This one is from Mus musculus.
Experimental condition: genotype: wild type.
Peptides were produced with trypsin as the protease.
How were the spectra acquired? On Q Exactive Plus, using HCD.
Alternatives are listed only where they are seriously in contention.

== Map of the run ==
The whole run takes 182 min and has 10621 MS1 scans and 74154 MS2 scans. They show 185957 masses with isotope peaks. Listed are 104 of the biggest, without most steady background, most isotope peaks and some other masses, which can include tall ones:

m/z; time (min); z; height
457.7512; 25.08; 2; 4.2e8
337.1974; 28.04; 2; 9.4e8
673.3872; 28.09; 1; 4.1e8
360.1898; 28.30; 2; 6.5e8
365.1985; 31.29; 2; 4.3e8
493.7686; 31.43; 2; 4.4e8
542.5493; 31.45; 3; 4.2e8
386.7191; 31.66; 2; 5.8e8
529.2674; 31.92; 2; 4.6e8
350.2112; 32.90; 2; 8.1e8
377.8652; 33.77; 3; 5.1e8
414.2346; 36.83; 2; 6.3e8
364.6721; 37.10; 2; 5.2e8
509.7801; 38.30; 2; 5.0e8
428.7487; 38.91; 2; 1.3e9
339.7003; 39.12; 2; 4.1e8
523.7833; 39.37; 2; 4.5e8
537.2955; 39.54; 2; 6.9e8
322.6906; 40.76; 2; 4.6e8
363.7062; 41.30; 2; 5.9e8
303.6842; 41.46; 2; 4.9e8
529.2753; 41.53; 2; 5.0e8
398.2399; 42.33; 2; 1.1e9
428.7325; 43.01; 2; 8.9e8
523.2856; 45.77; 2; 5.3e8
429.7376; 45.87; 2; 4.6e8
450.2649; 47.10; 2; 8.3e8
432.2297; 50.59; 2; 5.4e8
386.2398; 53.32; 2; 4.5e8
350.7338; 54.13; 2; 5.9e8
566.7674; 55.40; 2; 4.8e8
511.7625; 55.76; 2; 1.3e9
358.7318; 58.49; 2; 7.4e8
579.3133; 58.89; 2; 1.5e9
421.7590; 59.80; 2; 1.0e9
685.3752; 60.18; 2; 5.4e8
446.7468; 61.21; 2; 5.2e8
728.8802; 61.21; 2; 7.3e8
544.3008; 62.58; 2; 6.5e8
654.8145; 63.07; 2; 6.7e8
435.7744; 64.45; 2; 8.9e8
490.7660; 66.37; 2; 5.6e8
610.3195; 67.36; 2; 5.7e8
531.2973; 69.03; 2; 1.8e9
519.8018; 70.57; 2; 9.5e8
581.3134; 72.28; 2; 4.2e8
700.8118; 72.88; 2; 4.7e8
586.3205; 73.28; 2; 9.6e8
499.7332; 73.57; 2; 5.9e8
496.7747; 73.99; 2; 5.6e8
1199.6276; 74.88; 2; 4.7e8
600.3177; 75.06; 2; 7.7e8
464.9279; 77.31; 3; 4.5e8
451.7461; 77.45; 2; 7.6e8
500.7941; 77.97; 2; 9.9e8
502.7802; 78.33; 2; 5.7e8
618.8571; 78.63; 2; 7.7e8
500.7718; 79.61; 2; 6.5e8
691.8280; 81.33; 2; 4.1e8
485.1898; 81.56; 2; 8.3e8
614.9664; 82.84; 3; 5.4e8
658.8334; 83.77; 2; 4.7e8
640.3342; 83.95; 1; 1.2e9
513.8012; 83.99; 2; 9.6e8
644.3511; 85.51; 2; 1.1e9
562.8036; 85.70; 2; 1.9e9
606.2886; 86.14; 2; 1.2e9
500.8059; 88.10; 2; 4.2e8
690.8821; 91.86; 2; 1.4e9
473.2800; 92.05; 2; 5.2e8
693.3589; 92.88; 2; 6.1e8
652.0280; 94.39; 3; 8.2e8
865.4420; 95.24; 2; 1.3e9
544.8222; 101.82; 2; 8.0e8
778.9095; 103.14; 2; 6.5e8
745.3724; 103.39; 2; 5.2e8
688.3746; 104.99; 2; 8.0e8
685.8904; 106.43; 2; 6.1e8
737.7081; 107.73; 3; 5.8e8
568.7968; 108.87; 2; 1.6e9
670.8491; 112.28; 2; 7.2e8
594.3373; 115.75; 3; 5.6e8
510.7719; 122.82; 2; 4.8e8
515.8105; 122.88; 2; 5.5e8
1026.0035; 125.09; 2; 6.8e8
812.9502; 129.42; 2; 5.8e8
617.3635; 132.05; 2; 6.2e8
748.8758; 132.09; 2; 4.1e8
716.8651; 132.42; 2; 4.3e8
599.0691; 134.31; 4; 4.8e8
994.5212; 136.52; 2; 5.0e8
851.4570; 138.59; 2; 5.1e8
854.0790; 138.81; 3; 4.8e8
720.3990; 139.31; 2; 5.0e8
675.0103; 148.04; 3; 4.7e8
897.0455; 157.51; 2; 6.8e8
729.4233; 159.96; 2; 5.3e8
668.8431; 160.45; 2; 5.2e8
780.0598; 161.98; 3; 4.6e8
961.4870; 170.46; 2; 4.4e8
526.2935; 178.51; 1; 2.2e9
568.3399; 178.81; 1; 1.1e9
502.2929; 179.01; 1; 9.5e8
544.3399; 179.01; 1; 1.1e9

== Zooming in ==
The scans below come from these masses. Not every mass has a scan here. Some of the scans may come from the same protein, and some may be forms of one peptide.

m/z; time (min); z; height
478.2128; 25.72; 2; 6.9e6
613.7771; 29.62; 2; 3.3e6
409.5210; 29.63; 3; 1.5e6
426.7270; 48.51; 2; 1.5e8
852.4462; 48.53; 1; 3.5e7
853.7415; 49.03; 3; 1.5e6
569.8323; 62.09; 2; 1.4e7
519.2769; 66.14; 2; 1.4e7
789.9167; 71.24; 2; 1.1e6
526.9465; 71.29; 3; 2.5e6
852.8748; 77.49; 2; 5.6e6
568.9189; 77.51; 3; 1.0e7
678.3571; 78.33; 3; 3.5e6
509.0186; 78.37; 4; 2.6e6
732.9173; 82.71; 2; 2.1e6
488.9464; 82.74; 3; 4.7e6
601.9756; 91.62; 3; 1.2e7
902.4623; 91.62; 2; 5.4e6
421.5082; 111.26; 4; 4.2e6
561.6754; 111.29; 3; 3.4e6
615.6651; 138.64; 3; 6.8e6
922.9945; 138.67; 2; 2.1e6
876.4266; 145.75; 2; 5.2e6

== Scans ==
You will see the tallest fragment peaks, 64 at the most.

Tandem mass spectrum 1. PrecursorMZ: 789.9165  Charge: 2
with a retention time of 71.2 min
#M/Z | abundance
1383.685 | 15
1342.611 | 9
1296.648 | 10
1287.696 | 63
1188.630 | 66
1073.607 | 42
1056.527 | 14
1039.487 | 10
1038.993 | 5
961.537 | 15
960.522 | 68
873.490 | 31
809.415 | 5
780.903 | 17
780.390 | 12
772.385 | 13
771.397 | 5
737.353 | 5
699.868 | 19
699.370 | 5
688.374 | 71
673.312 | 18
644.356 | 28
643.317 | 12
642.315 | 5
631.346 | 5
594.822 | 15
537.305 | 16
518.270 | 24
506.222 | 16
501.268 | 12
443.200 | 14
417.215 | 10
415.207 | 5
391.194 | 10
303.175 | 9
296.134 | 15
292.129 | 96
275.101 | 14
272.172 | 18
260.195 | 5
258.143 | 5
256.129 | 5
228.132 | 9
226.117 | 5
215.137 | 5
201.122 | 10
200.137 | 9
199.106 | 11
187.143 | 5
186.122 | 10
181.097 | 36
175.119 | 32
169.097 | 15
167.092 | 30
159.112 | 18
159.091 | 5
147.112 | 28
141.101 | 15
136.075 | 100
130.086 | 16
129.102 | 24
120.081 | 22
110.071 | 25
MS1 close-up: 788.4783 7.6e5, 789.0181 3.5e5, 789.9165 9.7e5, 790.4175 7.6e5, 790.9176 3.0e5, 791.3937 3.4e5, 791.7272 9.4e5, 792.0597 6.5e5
Potential peptides: {"YQVDLSK[+57.0215]GLTNQR": 0.90}
Source protein: Sodium/potassium-transporting ATPase subunit alpha-2 (Atp1a2, Q6PIE5)
Fragment assignments: 175.119 is y1 | 303.175 is y2 | 417.215 is y3 | 518.270 is y4 | 631.346 is y5 | 688.374 is y6 | 873.490 is y7 | 960.522 is y8 | 1073.607 is y9 | 537.305 is y9^2+ | 1188.630 is y10 | 594.822 is y10^2+ | 1287.696 is y11 | 644.356 is y11^2+ | 292.129 is b2 | 391.194 is b3 | 506.222 is b4 | 699.370 is y12-18^2+ | 699.868 is y12-17^2+ | 275.101 is b2-17 | 780.903 is p-18^2+ | 187.143 is int(LT-28) | 200.137 is int(QV-28) | 201.122 is int(LS) | 215.137 is int(LT) | 228.132 is int(QV) | 501.268 is int(DLSK[+57.0215]) | 136.075 is imm. Y

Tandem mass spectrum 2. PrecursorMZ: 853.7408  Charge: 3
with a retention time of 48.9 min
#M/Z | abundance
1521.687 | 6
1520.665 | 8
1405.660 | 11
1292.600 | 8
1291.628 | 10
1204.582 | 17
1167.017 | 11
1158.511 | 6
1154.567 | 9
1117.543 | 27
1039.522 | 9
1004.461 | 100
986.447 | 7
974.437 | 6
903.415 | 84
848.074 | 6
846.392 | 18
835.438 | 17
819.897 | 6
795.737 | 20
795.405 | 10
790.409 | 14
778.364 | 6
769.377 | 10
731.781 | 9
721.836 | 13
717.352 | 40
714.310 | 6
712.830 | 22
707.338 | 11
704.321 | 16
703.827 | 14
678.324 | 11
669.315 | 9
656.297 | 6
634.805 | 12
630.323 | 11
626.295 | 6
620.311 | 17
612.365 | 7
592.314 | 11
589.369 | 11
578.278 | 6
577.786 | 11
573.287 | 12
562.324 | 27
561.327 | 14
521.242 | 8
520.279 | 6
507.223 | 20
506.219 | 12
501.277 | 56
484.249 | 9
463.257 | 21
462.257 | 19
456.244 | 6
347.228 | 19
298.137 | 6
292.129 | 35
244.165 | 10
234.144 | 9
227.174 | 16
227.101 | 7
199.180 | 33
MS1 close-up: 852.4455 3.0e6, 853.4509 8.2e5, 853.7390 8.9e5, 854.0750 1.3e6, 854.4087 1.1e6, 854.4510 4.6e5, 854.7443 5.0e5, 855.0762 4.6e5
Potential peptides: {"IISSH[+57.0215]GC[+57.0215]KVDNSSLTGESEPQTR": 0.45, "IISSHGC[+57.0215]K[+57.0215]VDNSSLTGESEPQTR": 0.25}
Source protein: Sodium/potassium-transporting ATPase subunit alpha-2 (Atp1a2, Q6PIE5), if the peptide is right
Fragment assignments, assuming the first: 501.277 is y4 | 630.323 is y5 | 717.352 is y6 | 846.392 is y7 | 903.415 is y8 | 1004.461 is y9 | 1117.543 is y10 | 1204.582 is y11 | 1291.628 is y12 | 1405.660 is y13 | 1520.665 is y14 | 1167.017 is y21^2+ | 227.174 is b2 | 1039.522 is b9 | 520.279 is b9^2+ | 1154.567 is b10 | 577.786 is b10^2+ | 634.805 is b11^2+ | 678.324 is b12^2+ | 721.836 is b13^2+ | 484.249 is y4-17 | 986.447 is y9-18 | 974.437 is y18-17^2+ | 1158.511 is y21-17^2+ | 626.295 is b11-17^2+ | 669.315 is b12-18^2+ | 712.830 is b13-18^2+ | 769.377 is b14-18^2+ | 819.897 is b15-18^2+ | 199.180 is a2 | 848.074 is p-17^3+ | 227.101 is int(EP)

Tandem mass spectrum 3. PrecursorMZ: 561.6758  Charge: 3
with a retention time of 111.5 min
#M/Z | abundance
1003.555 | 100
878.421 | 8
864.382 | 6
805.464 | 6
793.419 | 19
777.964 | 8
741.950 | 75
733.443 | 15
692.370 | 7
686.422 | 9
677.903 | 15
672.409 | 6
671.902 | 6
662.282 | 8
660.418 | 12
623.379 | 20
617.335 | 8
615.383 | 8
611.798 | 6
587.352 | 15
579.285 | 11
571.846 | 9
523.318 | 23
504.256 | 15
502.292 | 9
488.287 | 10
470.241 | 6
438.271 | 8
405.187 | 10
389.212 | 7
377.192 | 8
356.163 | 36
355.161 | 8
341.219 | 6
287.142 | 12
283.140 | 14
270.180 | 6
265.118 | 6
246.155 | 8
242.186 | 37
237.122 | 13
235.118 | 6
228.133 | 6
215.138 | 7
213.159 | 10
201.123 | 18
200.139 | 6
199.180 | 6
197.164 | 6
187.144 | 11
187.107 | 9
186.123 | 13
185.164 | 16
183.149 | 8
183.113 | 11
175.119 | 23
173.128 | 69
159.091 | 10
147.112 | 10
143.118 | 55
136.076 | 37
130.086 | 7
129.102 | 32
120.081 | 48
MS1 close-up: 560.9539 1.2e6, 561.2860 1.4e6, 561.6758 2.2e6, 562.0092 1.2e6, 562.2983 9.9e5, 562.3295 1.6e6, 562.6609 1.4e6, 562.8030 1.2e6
Potential peptides: {"SIYVRFPLLRPPPK": 0.90}
Source protein: Isoleucine--tRNA ligase, mitochondrial (Iars2, Q8BIJ6)
Fragment assignments: 147.112 is y1 | 341.219 is y3 | 438.271 is y4 | 660.418 is y11^2+ | 741.950 is y12^2+ | 201.123 is b2 | 623.379 is b10^2+ | 671.902 is b11^2+ | 129.102 is y1-18 | 130.086 is y1-17 | 733.443 is y12-17^2+ | 183.113 is b2-18 | 173.128 is a2 | 120.081 is imm. F | 136.076 is imm. Y | 672.409 is b11^2+ M+1

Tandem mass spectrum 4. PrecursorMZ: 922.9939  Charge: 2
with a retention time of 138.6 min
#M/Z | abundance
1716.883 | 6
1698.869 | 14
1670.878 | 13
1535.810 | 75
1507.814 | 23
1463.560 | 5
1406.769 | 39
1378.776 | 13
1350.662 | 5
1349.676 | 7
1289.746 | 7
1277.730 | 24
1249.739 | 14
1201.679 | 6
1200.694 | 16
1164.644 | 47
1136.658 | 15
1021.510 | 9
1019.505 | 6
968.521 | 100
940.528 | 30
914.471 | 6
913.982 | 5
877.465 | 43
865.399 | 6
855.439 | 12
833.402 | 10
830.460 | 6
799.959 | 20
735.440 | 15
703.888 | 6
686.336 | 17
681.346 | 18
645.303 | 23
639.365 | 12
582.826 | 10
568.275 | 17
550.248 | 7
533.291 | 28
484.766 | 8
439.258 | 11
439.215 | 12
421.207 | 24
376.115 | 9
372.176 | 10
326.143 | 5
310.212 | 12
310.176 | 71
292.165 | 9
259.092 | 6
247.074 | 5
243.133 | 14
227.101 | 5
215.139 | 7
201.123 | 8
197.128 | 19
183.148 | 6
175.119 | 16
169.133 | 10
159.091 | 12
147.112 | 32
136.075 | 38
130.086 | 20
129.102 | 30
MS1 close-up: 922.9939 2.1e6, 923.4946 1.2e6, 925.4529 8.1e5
Potential peptides: {"MDELRPLIPVLEEYK": 0.99}
Source protein: Noelin (Olfm1, O88998)
Fragment assignments: 147.112 is y1 | 310.176 is y2 | 439.215 is y3 | 681.346 is y5 | 877.465 is y7 | 1200.694 is y10 | 735.440 is y12^2+ | 799.959 is y13^2+ | 247.074 is b2 | 376.115 is b3 | 645.303 is b5 | 855.439 is b7 | 968.521 is b8 | 484.766 is b8^2+ | 533.291 is b9^2+ | 1164.644 is b10 | 582.826 is b10^2+ | 1277.730 is b11 | 639.365 is b11^2+ | 1406.769 is b12 | 703.888 is b12^2+ | 1535.810 is b13 | 1698.869 is b14 | 129.102 is y1-18 | 130.086 is y1-17 | 292.165 is y2-18 | 421.207 is y3-18 | 550.248 is y4-18 | 940.528 is a8 | 1249.739 is a11 | 1378.776 is a12 | 1507.814 is a13 | 1670.878 is a14 | 913.982 is p-18^2+ | 169.133 is int(PV-28) | 197.128 is int(PV) | 215.139 is int(EL-28) | 243.133 is int(EL) | 259.092 is int(EE) | 310.212 is int(IPV) | 372.176 is int(LEE) | 439.258 is int(PVLE) | 136.075 is imm. Y

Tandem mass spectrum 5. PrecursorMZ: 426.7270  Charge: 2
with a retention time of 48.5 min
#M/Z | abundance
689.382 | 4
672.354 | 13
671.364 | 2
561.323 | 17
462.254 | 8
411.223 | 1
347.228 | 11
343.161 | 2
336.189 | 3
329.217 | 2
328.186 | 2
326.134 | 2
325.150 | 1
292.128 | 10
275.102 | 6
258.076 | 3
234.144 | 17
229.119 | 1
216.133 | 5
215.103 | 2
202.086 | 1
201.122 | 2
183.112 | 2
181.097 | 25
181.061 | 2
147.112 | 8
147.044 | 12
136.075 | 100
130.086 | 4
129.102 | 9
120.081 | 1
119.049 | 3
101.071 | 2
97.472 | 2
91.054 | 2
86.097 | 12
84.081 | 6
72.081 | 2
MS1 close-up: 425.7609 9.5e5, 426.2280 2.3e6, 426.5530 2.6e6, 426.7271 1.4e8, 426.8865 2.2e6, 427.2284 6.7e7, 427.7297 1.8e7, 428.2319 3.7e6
Relative to scan 1, the neutral mass is about 726.38 Da lighter. Shared peaks include scan 1's b2. Shifted by that mass: scan 1's y7 to 147.112 (y1 here), y8 to 234.144 (y2 here), y9 to 347.228 (y3 here), y10 to 462.254 (y4 here), y11 to 561.323 (y5 here).
Potential peptides: {"YQVDLSK": 0.99}
Source protein: Sodium/potassium-transporting ATPase subunit alpha-2 (Atp1a2, Q6PIE5)
Fragment assignments: 147.112 is y1 | 234.144 is y2 | 347.228 is y3 | 462.254 is y4 | 561.323 is y5 | 689.382 is y6 | 292.128 is b2 | 129.102 is y1-18 | 130.086 is y1-17 | 216.133 is y2-18 | 329.217 is y3-18 | 671.364 is y6-18 | 672.354 is y6-17 | 336.189 is y6-18^2+ | 275.102 is b2-17 | 183.112 is int(LS-18) | 201.122 is int(LS) | 215.103 is int(VD) | 229.119 is int(DL) | 328.186 is int(VDL) | 343.161 is int(QVD) | 72.081 is imm. V | 84.081 is imm. K-17 | 86.097 is imm. L/I | 101.071 is imm. Q | 136.075 is imm. Y

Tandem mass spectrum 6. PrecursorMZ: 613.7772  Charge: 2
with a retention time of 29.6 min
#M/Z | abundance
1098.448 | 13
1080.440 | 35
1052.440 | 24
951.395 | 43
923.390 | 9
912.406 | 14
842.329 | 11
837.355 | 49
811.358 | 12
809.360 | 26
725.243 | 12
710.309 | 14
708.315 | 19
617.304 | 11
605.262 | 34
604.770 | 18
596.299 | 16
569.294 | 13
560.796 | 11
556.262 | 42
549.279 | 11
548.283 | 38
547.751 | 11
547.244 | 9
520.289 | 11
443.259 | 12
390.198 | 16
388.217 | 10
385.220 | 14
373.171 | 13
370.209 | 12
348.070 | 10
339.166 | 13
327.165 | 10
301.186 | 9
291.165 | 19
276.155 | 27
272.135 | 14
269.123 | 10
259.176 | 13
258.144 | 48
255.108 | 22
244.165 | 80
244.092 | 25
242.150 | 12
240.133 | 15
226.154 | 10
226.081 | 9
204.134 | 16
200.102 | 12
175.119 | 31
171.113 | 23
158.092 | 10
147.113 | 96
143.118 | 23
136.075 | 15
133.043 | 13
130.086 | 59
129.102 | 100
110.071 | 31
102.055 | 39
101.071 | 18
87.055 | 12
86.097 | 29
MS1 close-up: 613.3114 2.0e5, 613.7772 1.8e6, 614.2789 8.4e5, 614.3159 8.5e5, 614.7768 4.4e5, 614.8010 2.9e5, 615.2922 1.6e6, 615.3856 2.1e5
Potential peptides: {"DRLYC[+57.0215]ENEK": 0.99}
Source protein: Isoleucine--tRNA ligase, mitochondrial (Iars2, Q8BIJ6)
Fragment assignments: 147.113 is y1 | 276.155 is y2 | 390.198 is y3 | 842.329 is y6 | 556.262 is y8^2+ | 272.135 is b2 | 385.220 is b3 | 548.283 is b4 | 708.315 is b5 | 837.355 is b6 | 951.395 is b7 | 1080.440 is b8 | 129.102 is y1-18 | 130.086 is y1-17 | 258.144 is y2-18 | 373.171 is y3-17 | 547.751 is y8-17^2+ | 255.108 is b2-17 | 520.289 is a4 | 809.360 is a6 | 1052.440 is a8 | 604.770 is p-18^2+ | 605.262 is p-17^2+ | 226.081 is int(EN-18) | 244.092 is int(EN) | 86.097 is imm. L/I | 87.055 is imm. N | 102.055 is imm. E | 133.043 is imm. C(cam) | 136.075 is imm. Y

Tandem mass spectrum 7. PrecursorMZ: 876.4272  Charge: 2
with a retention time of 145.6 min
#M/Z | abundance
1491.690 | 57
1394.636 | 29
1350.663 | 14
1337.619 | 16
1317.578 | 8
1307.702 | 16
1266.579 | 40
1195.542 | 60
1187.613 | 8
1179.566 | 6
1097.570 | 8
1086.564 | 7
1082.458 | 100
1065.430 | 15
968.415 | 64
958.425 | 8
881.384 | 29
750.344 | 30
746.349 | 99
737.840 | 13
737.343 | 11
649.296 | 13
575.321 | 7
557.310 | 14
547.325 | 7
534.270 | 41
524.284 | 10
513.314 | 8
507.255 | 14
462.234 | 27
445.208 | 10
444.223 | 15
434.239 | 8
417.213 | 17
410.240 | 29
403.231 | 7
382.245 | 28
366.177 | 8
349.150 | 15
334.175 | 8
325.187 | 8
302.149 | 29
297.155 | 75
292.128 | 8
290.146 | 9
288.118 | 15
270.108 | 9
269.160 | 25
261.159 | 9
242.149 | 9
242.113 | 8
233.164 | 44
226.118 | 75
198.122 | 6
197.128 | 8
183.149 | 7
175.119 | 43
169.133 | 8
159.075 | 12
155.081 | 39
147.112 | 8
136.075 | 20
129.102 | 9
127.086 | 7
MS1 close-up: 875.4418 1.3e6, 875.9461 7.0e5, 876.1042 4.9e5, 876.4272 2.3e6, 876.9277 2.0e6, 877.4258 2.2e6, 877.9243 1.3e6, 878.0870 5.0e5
Potential peptides: {"FIPGAALNSMTDMLDR": 0.99}
Source protein: Isoleucine--tRNA ligase, mitochondrial (Iars2, Q8BIJ6)
Fragment assignments: 175.119 is y1 | 290.146 is y2 | 403.231 is y3 | 534.270 is y4 | 649.296 is y5 | 750.344 is y6 | 881.384 is y7 | 968.415 is y8 | 1082.458 is y9 | 1195.542 is y10 | 1266.579 is y11 | 1337.619 is y12 | 1394.636 is y13 | 1491.690 is y14 | 746.349 is y14^2+ | 261.159 is b2 | 557.310 is b6 | 1065.430 is y9-17 | 737.343 is y14-18^2+ | 737.840 is y14-17^2+ | 233.164 is a2 | 127.086 is int(PG-28) | 155.081 is int(PG) | 226.118 is int(PGA) | 297.155 is int(PGAA) | 410.240 is int(PGAAL) | 524.284 is int(PGAALN)

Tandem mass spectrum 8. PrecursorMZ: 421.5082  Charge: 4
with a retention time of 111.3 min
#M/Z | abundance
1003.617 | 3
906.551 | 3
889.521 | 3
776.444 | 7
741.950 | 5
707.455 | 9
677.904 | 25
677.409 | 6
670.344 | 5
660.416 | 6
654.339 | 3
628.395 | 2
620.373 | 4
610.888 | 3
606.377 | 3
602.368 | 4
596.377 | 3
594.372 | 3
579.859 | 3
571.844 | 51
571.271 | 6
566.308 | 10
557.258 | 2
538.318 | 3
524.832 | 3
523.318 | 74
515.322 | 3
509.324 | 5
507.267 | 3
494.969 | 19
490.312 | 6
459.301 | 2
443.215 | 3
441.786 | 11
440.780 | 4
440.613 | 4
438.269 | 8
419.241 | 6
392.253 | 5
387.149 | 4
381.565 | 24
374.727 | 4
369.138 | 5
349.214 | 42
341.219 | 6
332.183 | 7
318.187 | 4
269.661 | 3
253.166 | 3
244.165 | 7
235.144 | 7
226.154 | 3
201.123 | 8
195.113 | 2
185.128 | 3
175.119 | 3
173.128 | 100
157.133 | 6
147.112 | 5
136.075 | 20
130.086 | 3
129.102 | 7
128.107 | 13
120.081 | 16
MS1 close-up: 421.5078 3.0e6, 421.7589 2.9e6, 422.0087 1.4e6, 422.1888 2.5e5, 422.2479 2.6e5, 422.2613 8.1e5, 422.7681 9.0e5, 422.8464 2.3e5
The same neutral mass as scan 3, at another charge and at about the same time. Shared peaks include that scan's b2, y1, y3, y4, y11^2+ and y12^2+.
Potential peptides: {"SIYVRFPLLRPPPK": 0.99}
Source protein: Isoleucine--tRNA ligase, mitochondrial (Iars2, Q8BIJ6)
Fragment assignments: 147.112 is y1 | 244.165 is y2 | 341.219 is y3 | 438.269 is y4 | 594.372 is y5 | 707.455 is y6 | 459.301 is y8^2+ | 610.888 is y10^2+ | 660.416 is y11^2+ | 440.613 is y11^3+ | 741.950 is y12^2+ | 494.969 is y12^3+ | 201.123 is b2 | 129.102 is y1-18 | 130.086 is y1-17 | 226.154 is y2-18 | 602.368 is y10-17^2+ | 173.128 is a2 | 419.241 is int(YVR) | 566.308 is int(YVRF) | 120.081 is imm. F | 136.075 is imm. Y

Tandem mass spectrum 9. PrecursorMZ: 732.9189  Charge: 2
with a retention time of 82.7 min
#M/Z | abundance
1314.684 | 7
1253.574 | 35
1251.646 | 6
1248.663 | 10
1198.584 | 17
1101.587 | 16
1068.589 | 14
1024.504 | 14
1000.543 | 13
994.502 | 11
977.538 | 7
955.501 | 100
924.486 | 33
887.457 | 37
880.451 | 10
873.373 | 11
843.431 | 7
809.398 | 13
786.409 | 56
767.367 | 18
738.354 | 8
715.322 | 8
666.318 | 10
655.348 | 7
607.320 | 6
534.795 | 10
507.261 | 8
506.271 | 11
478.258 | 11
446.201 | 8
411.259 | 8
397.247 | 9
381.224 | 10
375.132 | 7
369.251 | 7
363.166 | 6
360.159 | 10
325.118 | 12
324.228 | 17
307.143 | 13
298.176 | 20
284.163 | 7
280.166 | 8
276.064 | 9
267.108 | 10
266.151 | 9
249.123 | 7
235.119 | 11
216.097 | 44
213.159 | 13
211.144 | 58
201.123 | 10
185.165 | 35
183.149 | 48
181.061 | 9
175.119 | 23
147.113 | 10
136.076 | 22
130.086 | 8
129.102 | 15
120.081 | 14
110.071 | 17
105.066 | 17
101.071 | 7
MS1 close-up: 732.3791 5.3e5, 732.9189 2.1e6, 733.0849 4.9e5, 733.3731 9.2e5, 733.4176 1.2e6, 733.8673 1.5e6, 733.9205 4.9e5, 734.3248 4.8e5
Potential peptides: {"VSPLLPATHVTMAK": 0.90}
Source protein: Isoleucine--tRNA ligase, mitochondrial (Iars2, Q8BIJ6)
Fragment assignments: 147.113 is y1 | 955.501 is y9 | 478.258 is y9^2+ | 1068.589 is y10 | 534.795 is y10^2+ | 284.163 is b3 | 397.247 is b4 | 129.102 is y1-18 | 130.086 is y1-17 | 201.123 is y2-17 | 266.151 is b3-18 | 369.251 is a4 | 110.071 is imm. H
Another precursor seems to contribute: SQFTITPGSEQIR (2+, m/z 732.38): 175.119 is y1 | 216.097 is b2 | 363.166 is b3 | 786.409 is y7 | 887.457 is y8 | 1000.543 is y9 | 1101.587 is y10 | 1248.663 is y11

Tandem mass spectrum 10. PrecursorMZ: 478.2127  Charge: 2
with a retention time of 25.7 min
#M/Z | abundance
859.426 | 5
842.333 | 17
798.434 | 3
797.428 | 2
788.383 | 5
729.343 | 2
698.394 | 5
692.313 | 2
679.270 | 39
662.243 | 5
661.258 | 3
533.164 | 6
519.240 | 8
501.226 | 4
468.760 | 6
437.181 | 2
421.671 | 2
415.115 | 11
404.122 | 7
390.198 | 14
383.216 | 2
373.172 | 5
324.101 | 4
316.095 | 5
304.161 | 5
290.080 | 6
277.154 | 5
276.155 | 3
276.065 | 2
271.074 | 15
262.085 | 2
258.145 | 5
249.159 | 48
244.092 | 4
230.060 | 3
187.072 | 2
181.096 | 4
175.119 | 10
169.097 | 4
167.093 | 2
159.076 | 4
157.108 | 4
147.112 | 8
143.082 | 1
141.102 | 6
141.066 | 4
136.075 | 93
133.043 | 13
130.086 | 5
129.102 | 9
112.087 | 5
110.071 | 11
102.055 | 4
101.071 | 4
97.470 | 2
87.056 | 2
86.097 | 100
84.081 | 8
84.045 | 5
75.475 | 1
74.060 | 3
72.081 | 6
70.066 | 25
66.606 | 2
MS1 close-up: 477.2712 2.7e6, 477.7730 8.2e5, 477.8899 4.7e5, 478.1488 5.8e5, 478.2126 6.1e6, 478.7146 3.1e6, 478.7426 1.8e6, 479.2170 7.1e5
Against scan 6, the neutral mass is about 271.13 Da lighter. Shared peaks include scan 6's y1, y2, y3 and y6. Moved by the same mass: that scan's b4 to 277.154 (b2 here), b5 to 437.181 (b3 here).
Potential peptides: {"LYC[+57.0215]ENEK": 0.99}
Source protein: Isoleucine--tRNA ligase, mitochondrial (Iars2, Q8BIJ6)
Fragment assignments: 147.112 is y1 | 276.155 is y2 | 390.198 is y3 | 519.240 is y4 | 679.270 is y5 | 842.333 is y6 | 421.671 is y6^2+ | 277.154 is b2 | 437.181 is b3 | 129.102 is y1-18 | 130.086 is y1-17 | 258.145 is y2-18 | 373.172 is y3-17 | 501.226 is y4-18 | 661.258 is y5-18 | 662.243 is y5-17 | 249.159 is a2 | 244.092 is int(EN) | 262.085 is int(C[+57.0215]E-28) | 290.080 is int(C[+57.0215]E) | 324.101 is int(YC[+57.0215]) | 404.122 is int(C[+57.0215]EN) | 533.164 is int(C[+57.0215]ENE) | 84.045 is imm. E-18 | 84.081 is imm. K-17 | 86.097 is imm. L/I | 87.056 is imm. N | 102.055 is imm. E | 133.043 is imm. C(cam) | 136.075 is imm. Y

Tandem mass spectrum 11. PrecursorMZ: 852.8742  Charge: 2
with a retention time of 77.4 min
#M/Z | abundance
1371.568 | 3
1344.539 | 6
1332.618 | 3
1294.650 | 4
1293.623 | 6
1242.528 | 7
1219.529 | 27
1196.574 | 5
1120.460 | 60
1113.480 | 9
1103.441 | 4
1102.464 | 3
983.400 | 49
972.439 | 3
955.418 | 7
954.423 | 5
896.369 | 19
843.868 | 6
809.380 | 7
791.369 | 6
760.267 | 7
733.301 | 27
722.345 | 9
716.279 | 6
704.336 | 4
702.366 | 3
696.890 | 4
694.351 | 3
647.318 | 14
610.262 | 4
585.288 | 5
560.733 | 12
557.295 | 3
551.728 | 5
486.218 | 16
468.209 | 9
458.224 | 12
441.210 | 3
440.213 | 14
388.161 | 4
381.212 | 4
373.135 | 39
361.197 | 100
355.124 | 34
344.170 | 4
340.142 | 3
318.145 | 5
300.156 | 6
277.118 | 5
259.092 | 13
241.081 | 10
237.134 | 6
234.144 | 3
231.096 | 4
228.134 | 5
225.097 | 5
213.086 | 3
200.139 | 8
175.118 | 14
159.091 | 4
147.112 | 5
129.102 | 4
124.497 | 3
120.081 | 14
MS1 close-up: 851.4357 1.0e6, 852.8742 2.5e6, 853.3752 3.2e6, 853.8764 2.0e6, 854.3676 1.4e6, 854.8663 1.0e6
Potential peptides: {"EENIVHSYPC[+57.0215]DWR": 0.99}
Source protein: Isoleucine--tRNA ligase, mitochondrial (Iars2, Q8BIJ6)
Fragment assignments: 175.118 is y1 | 361.197 is y2 | 733.301 is y5 | 896.369 is y6 | 983.400 is y7 | 1120.460 is y8 | 560.733 is y8^2+ | 1219.529 is y9 | 610.262 is y9^2+ | 1332.618 is y10 | 259.092 is b2 | 373.135 is b3 | 486.218 is b4 | 585.288 is b5 | 722.345 is b6 | 809.380 is b7 | 972.439 is b8 | 1344.539 is b11 | 344.170 is y2-17 | 716.279 is y5-17 | 1103.441 is y8-17 | 551.728 is y8-18^2+ | 241.081 is b2-18 | 355.124 is b3-18 | 468.209 is b4-18 | 704.336 is b6-18 | 791.369 is b7-18 | 954.423 is b8-18 | 955.418 is b8-17 | 231.096 is a2 | 458.224 is a4 | 557.295 is a5 | 694.351 is a6 | 843.868 is p-18^2+ | 200.139 is int(NI-28) | 225.097 is int(HS) | 228.134 is int(NI) | 237.134 is int(VH) | 388.161 is int(HSY) | 159.091 is imm. W
Another precursor seems to contribute: TSFEEGTGEC[+57.0215]EVFSK (2+, m/z 853.86): 147.112 is y1 | 234.144 is y2 | 381.212 is y3 | 1113.480 is y10 | 1242.528 is y11 | 1371.568 is y12

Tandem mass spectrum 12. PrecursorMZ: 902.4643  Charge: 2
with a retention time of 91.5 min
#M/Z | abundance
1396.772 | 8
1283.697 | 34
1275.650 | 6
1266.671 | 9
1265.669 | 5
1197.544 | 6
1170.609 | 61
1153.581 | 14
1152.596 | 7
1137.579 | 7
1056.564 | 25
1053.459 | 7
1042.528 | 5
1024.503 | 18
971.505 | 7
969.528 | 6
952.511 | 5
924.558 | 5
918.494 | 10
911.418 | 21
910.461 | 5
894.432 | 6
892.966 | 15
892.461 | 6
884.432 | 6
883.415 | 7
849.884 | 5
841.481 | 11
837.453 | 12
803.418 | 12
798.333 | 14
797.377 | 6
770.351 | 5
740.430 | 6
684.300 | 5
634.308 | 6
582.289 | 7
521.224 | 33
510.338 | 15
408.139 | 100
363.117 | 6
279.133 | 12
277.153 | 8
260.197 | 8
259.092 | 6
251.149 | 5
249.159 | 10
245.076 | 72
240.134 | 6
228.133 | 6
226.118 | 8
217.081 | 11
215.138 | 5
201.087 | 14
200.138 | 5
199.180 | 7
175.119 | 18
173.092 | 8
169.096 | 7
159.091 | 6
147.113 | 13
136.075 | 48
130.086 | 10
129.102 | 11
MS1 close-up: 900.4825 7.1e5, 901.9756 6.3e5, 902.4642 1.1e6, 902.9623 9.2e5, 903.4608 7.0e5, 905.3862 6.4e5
Potential peptides: {"DEYLINSQTTEHIIK": 0.99}
Source protein: Isoleucine--tRNA ligase, mitochondrial (Iars2, Q8BIJ6)
Fragment assignments: 147.113 is y1 | 260.197 is y2 | 510.338 is y4 | 740.430 is y6 | 841.481 is y7 | 969.528 is y8 | 1056.564 is y9 | 1170.609 is y10 | 1283.697 is y11 | 1396.772 is y12 | 245.076 is b2 | 408.139 is b3 | 521.224 is b4 | 634.308 is b5 | 129.102 is y1-18 | 130.086 is y1-17 | 952.511 is y8-17 | 1152.596 is y10-18 | 1153.581 is y10-17 | 1266.671 is y11-17 | 217.081 is a2 | 200.138 is int(IN-28) | 228.133 is int(IN) | 249.159 is int(YL-28) | 251.149 is int(HI) | 277.153 is int(YL) | 136.075 is imm. Y

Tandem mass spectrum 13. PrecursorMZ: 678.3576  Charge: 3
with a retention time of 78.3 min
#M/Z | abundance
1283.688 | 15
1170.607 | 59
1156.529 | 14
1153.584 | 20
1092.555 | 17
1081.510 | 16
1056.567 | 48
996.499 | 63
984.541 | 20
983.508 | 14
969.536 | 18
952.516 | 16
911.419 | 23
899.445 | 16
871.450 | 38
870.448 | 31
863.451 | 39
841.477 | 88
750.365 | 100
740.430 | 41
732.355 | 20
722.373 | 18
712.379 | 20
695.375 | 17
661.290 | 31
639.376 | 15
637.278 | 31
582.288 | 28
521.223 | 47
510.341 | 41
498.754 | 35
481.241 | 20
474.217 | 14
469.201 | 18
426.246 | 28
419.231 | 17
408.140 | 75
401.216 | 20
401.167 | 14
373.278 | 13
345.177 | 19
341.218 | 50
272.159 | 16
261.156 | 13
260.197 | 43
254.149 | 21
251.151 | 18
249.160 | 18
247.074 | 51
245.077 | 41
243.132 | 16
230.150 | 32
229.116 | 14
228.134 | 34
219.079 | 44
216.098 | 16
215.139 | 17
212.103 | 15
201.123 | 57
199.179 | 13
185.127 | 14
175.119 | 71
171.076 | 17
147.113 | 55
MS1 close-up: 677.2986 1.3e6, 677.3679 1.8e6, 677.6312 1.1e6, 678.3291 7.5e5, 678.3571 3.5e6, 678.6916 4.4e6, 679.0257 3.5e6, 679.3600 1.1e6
Compared with scan 12, the neutral mass is about 229.14 Da heavier. Recurring here: that scan's y2, y4, y6, y7, y8, y9, y10 and y11. Moved by the same mass: scan 12's b2 to 474.217 (b4 here), b3 to 637.278 (b5 here), b4 to 750.365 (b6 here), b5 to 863.451 (b7 here).
Potential peptides: {"TKDEYLINSQTTEHIIK": 0.99}
Source protein: Isoleucine--tRNA ligase, mitochondrial (Iars2, Q8BIJ6)
Fragment assignments: 147.113 is y1 | 260.197 is y2 | 373.278 is y3 | 510.341 is y4 | 639.376 is y5 | 740.430 is y6 | 841.477 is y7 | 969.536 is y8 | 1056.567 is y9 | 1170.607 is y10 | 1283.688 is y11 | 230.150 is b2 | 345.177 is b3 | 474.217 is b4 | 637.278 is b5 | 750.365 is b6 | 863.451 is b7 | 952.516 is y8-17 | 1153.584 is y10-17 | 732.355 is b6-18 | 722.373 is a6 | 341.218 is int(LIN) | 408.140 is int(DEY) | 469.201 is int(TTEH) | 481.241 is int(TEHI) | 521.223 is int(DEYL)

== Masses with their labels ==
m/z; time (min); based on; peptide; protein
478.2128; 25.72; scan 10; LYC[+57.0215]ENEK; Iars2
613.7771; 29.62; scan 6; DRLYC[+57.0215]ENEK; Iars2
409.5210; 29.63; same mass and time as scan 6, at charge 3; DRLYC[+57.0215]ENEK; Iars2
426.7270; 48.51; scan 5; YQVDLSK; Atp1a2
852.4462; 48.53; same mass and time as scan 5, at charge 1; YQVDLSK; Atp1a2
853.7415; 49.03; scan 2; IISSH[+57.0215]GC[+57.0215]KVDNSSLTGESEPQTR (only a guess); Atp1a2, if the peptide is right
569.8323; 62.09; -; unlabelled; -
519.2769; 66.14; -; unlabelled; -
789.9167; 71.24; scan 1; YQVDLSK[+57.0215]GLTNQR; Atp1a2
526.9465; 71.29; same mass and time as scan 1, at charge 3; YQVDLSK[+57.0215]GLTNQR; Atp1a2
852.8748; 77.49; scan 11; EENIVHSYPC[+57.0215]DWR; Iars2
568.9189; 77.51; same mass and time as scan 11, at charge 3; EENIVHSYPC[+57.0215]DWR; Iars2
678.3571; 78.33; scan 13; TKDEYLINSQTTEHIIK; Iars2
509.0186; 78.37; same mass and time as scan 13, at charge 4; TKDEYLINSQTTEHIIK; Iars2
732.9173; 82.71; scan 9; VSPLLPATHVTMAK; Iars2
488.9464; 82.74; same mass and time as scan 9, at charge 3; VSPLLPATHVTMAK; Iars2
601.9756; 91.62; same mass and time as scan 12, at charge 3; DEYLINSQTTEHIIK; Iars2
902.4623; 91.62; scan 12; DEYLINSQTTEHIIK; Iars2
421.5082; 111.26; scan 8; SIYVRFPLLRPPPK; Iars2
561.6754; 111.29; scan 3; SIYVRFPLLRPPPK; Iars2
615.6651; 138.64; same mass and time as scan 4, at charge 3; MDELRPLIPVLEEYK; Olfm1
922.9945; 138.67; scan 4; MDELRPLIPVLEEYK; Olfm1
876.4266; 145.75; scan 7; FIPGAALNSMTDMLDR; Iars2

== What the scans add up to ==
- Scans 1 and 5: 2 peptides of Sodium/potassium-transporting ATPase subunit alpha-2 (Atp1a2, Q6PIE5). These scans cover residues 53-65 of its 1020 residues. Scan 2 may belong here too.
- Scans 3, 6, 7, 8, 9, 10, 11, 12 and 13: 8 peptides of Isoleucine--tRNA ligase, mitochondrial (Iars2, Q8BIJ6). These scans cover residues 268-281, 373-386, 456-468, 501-516, 539-555 and 804-812 of its 1012 residues.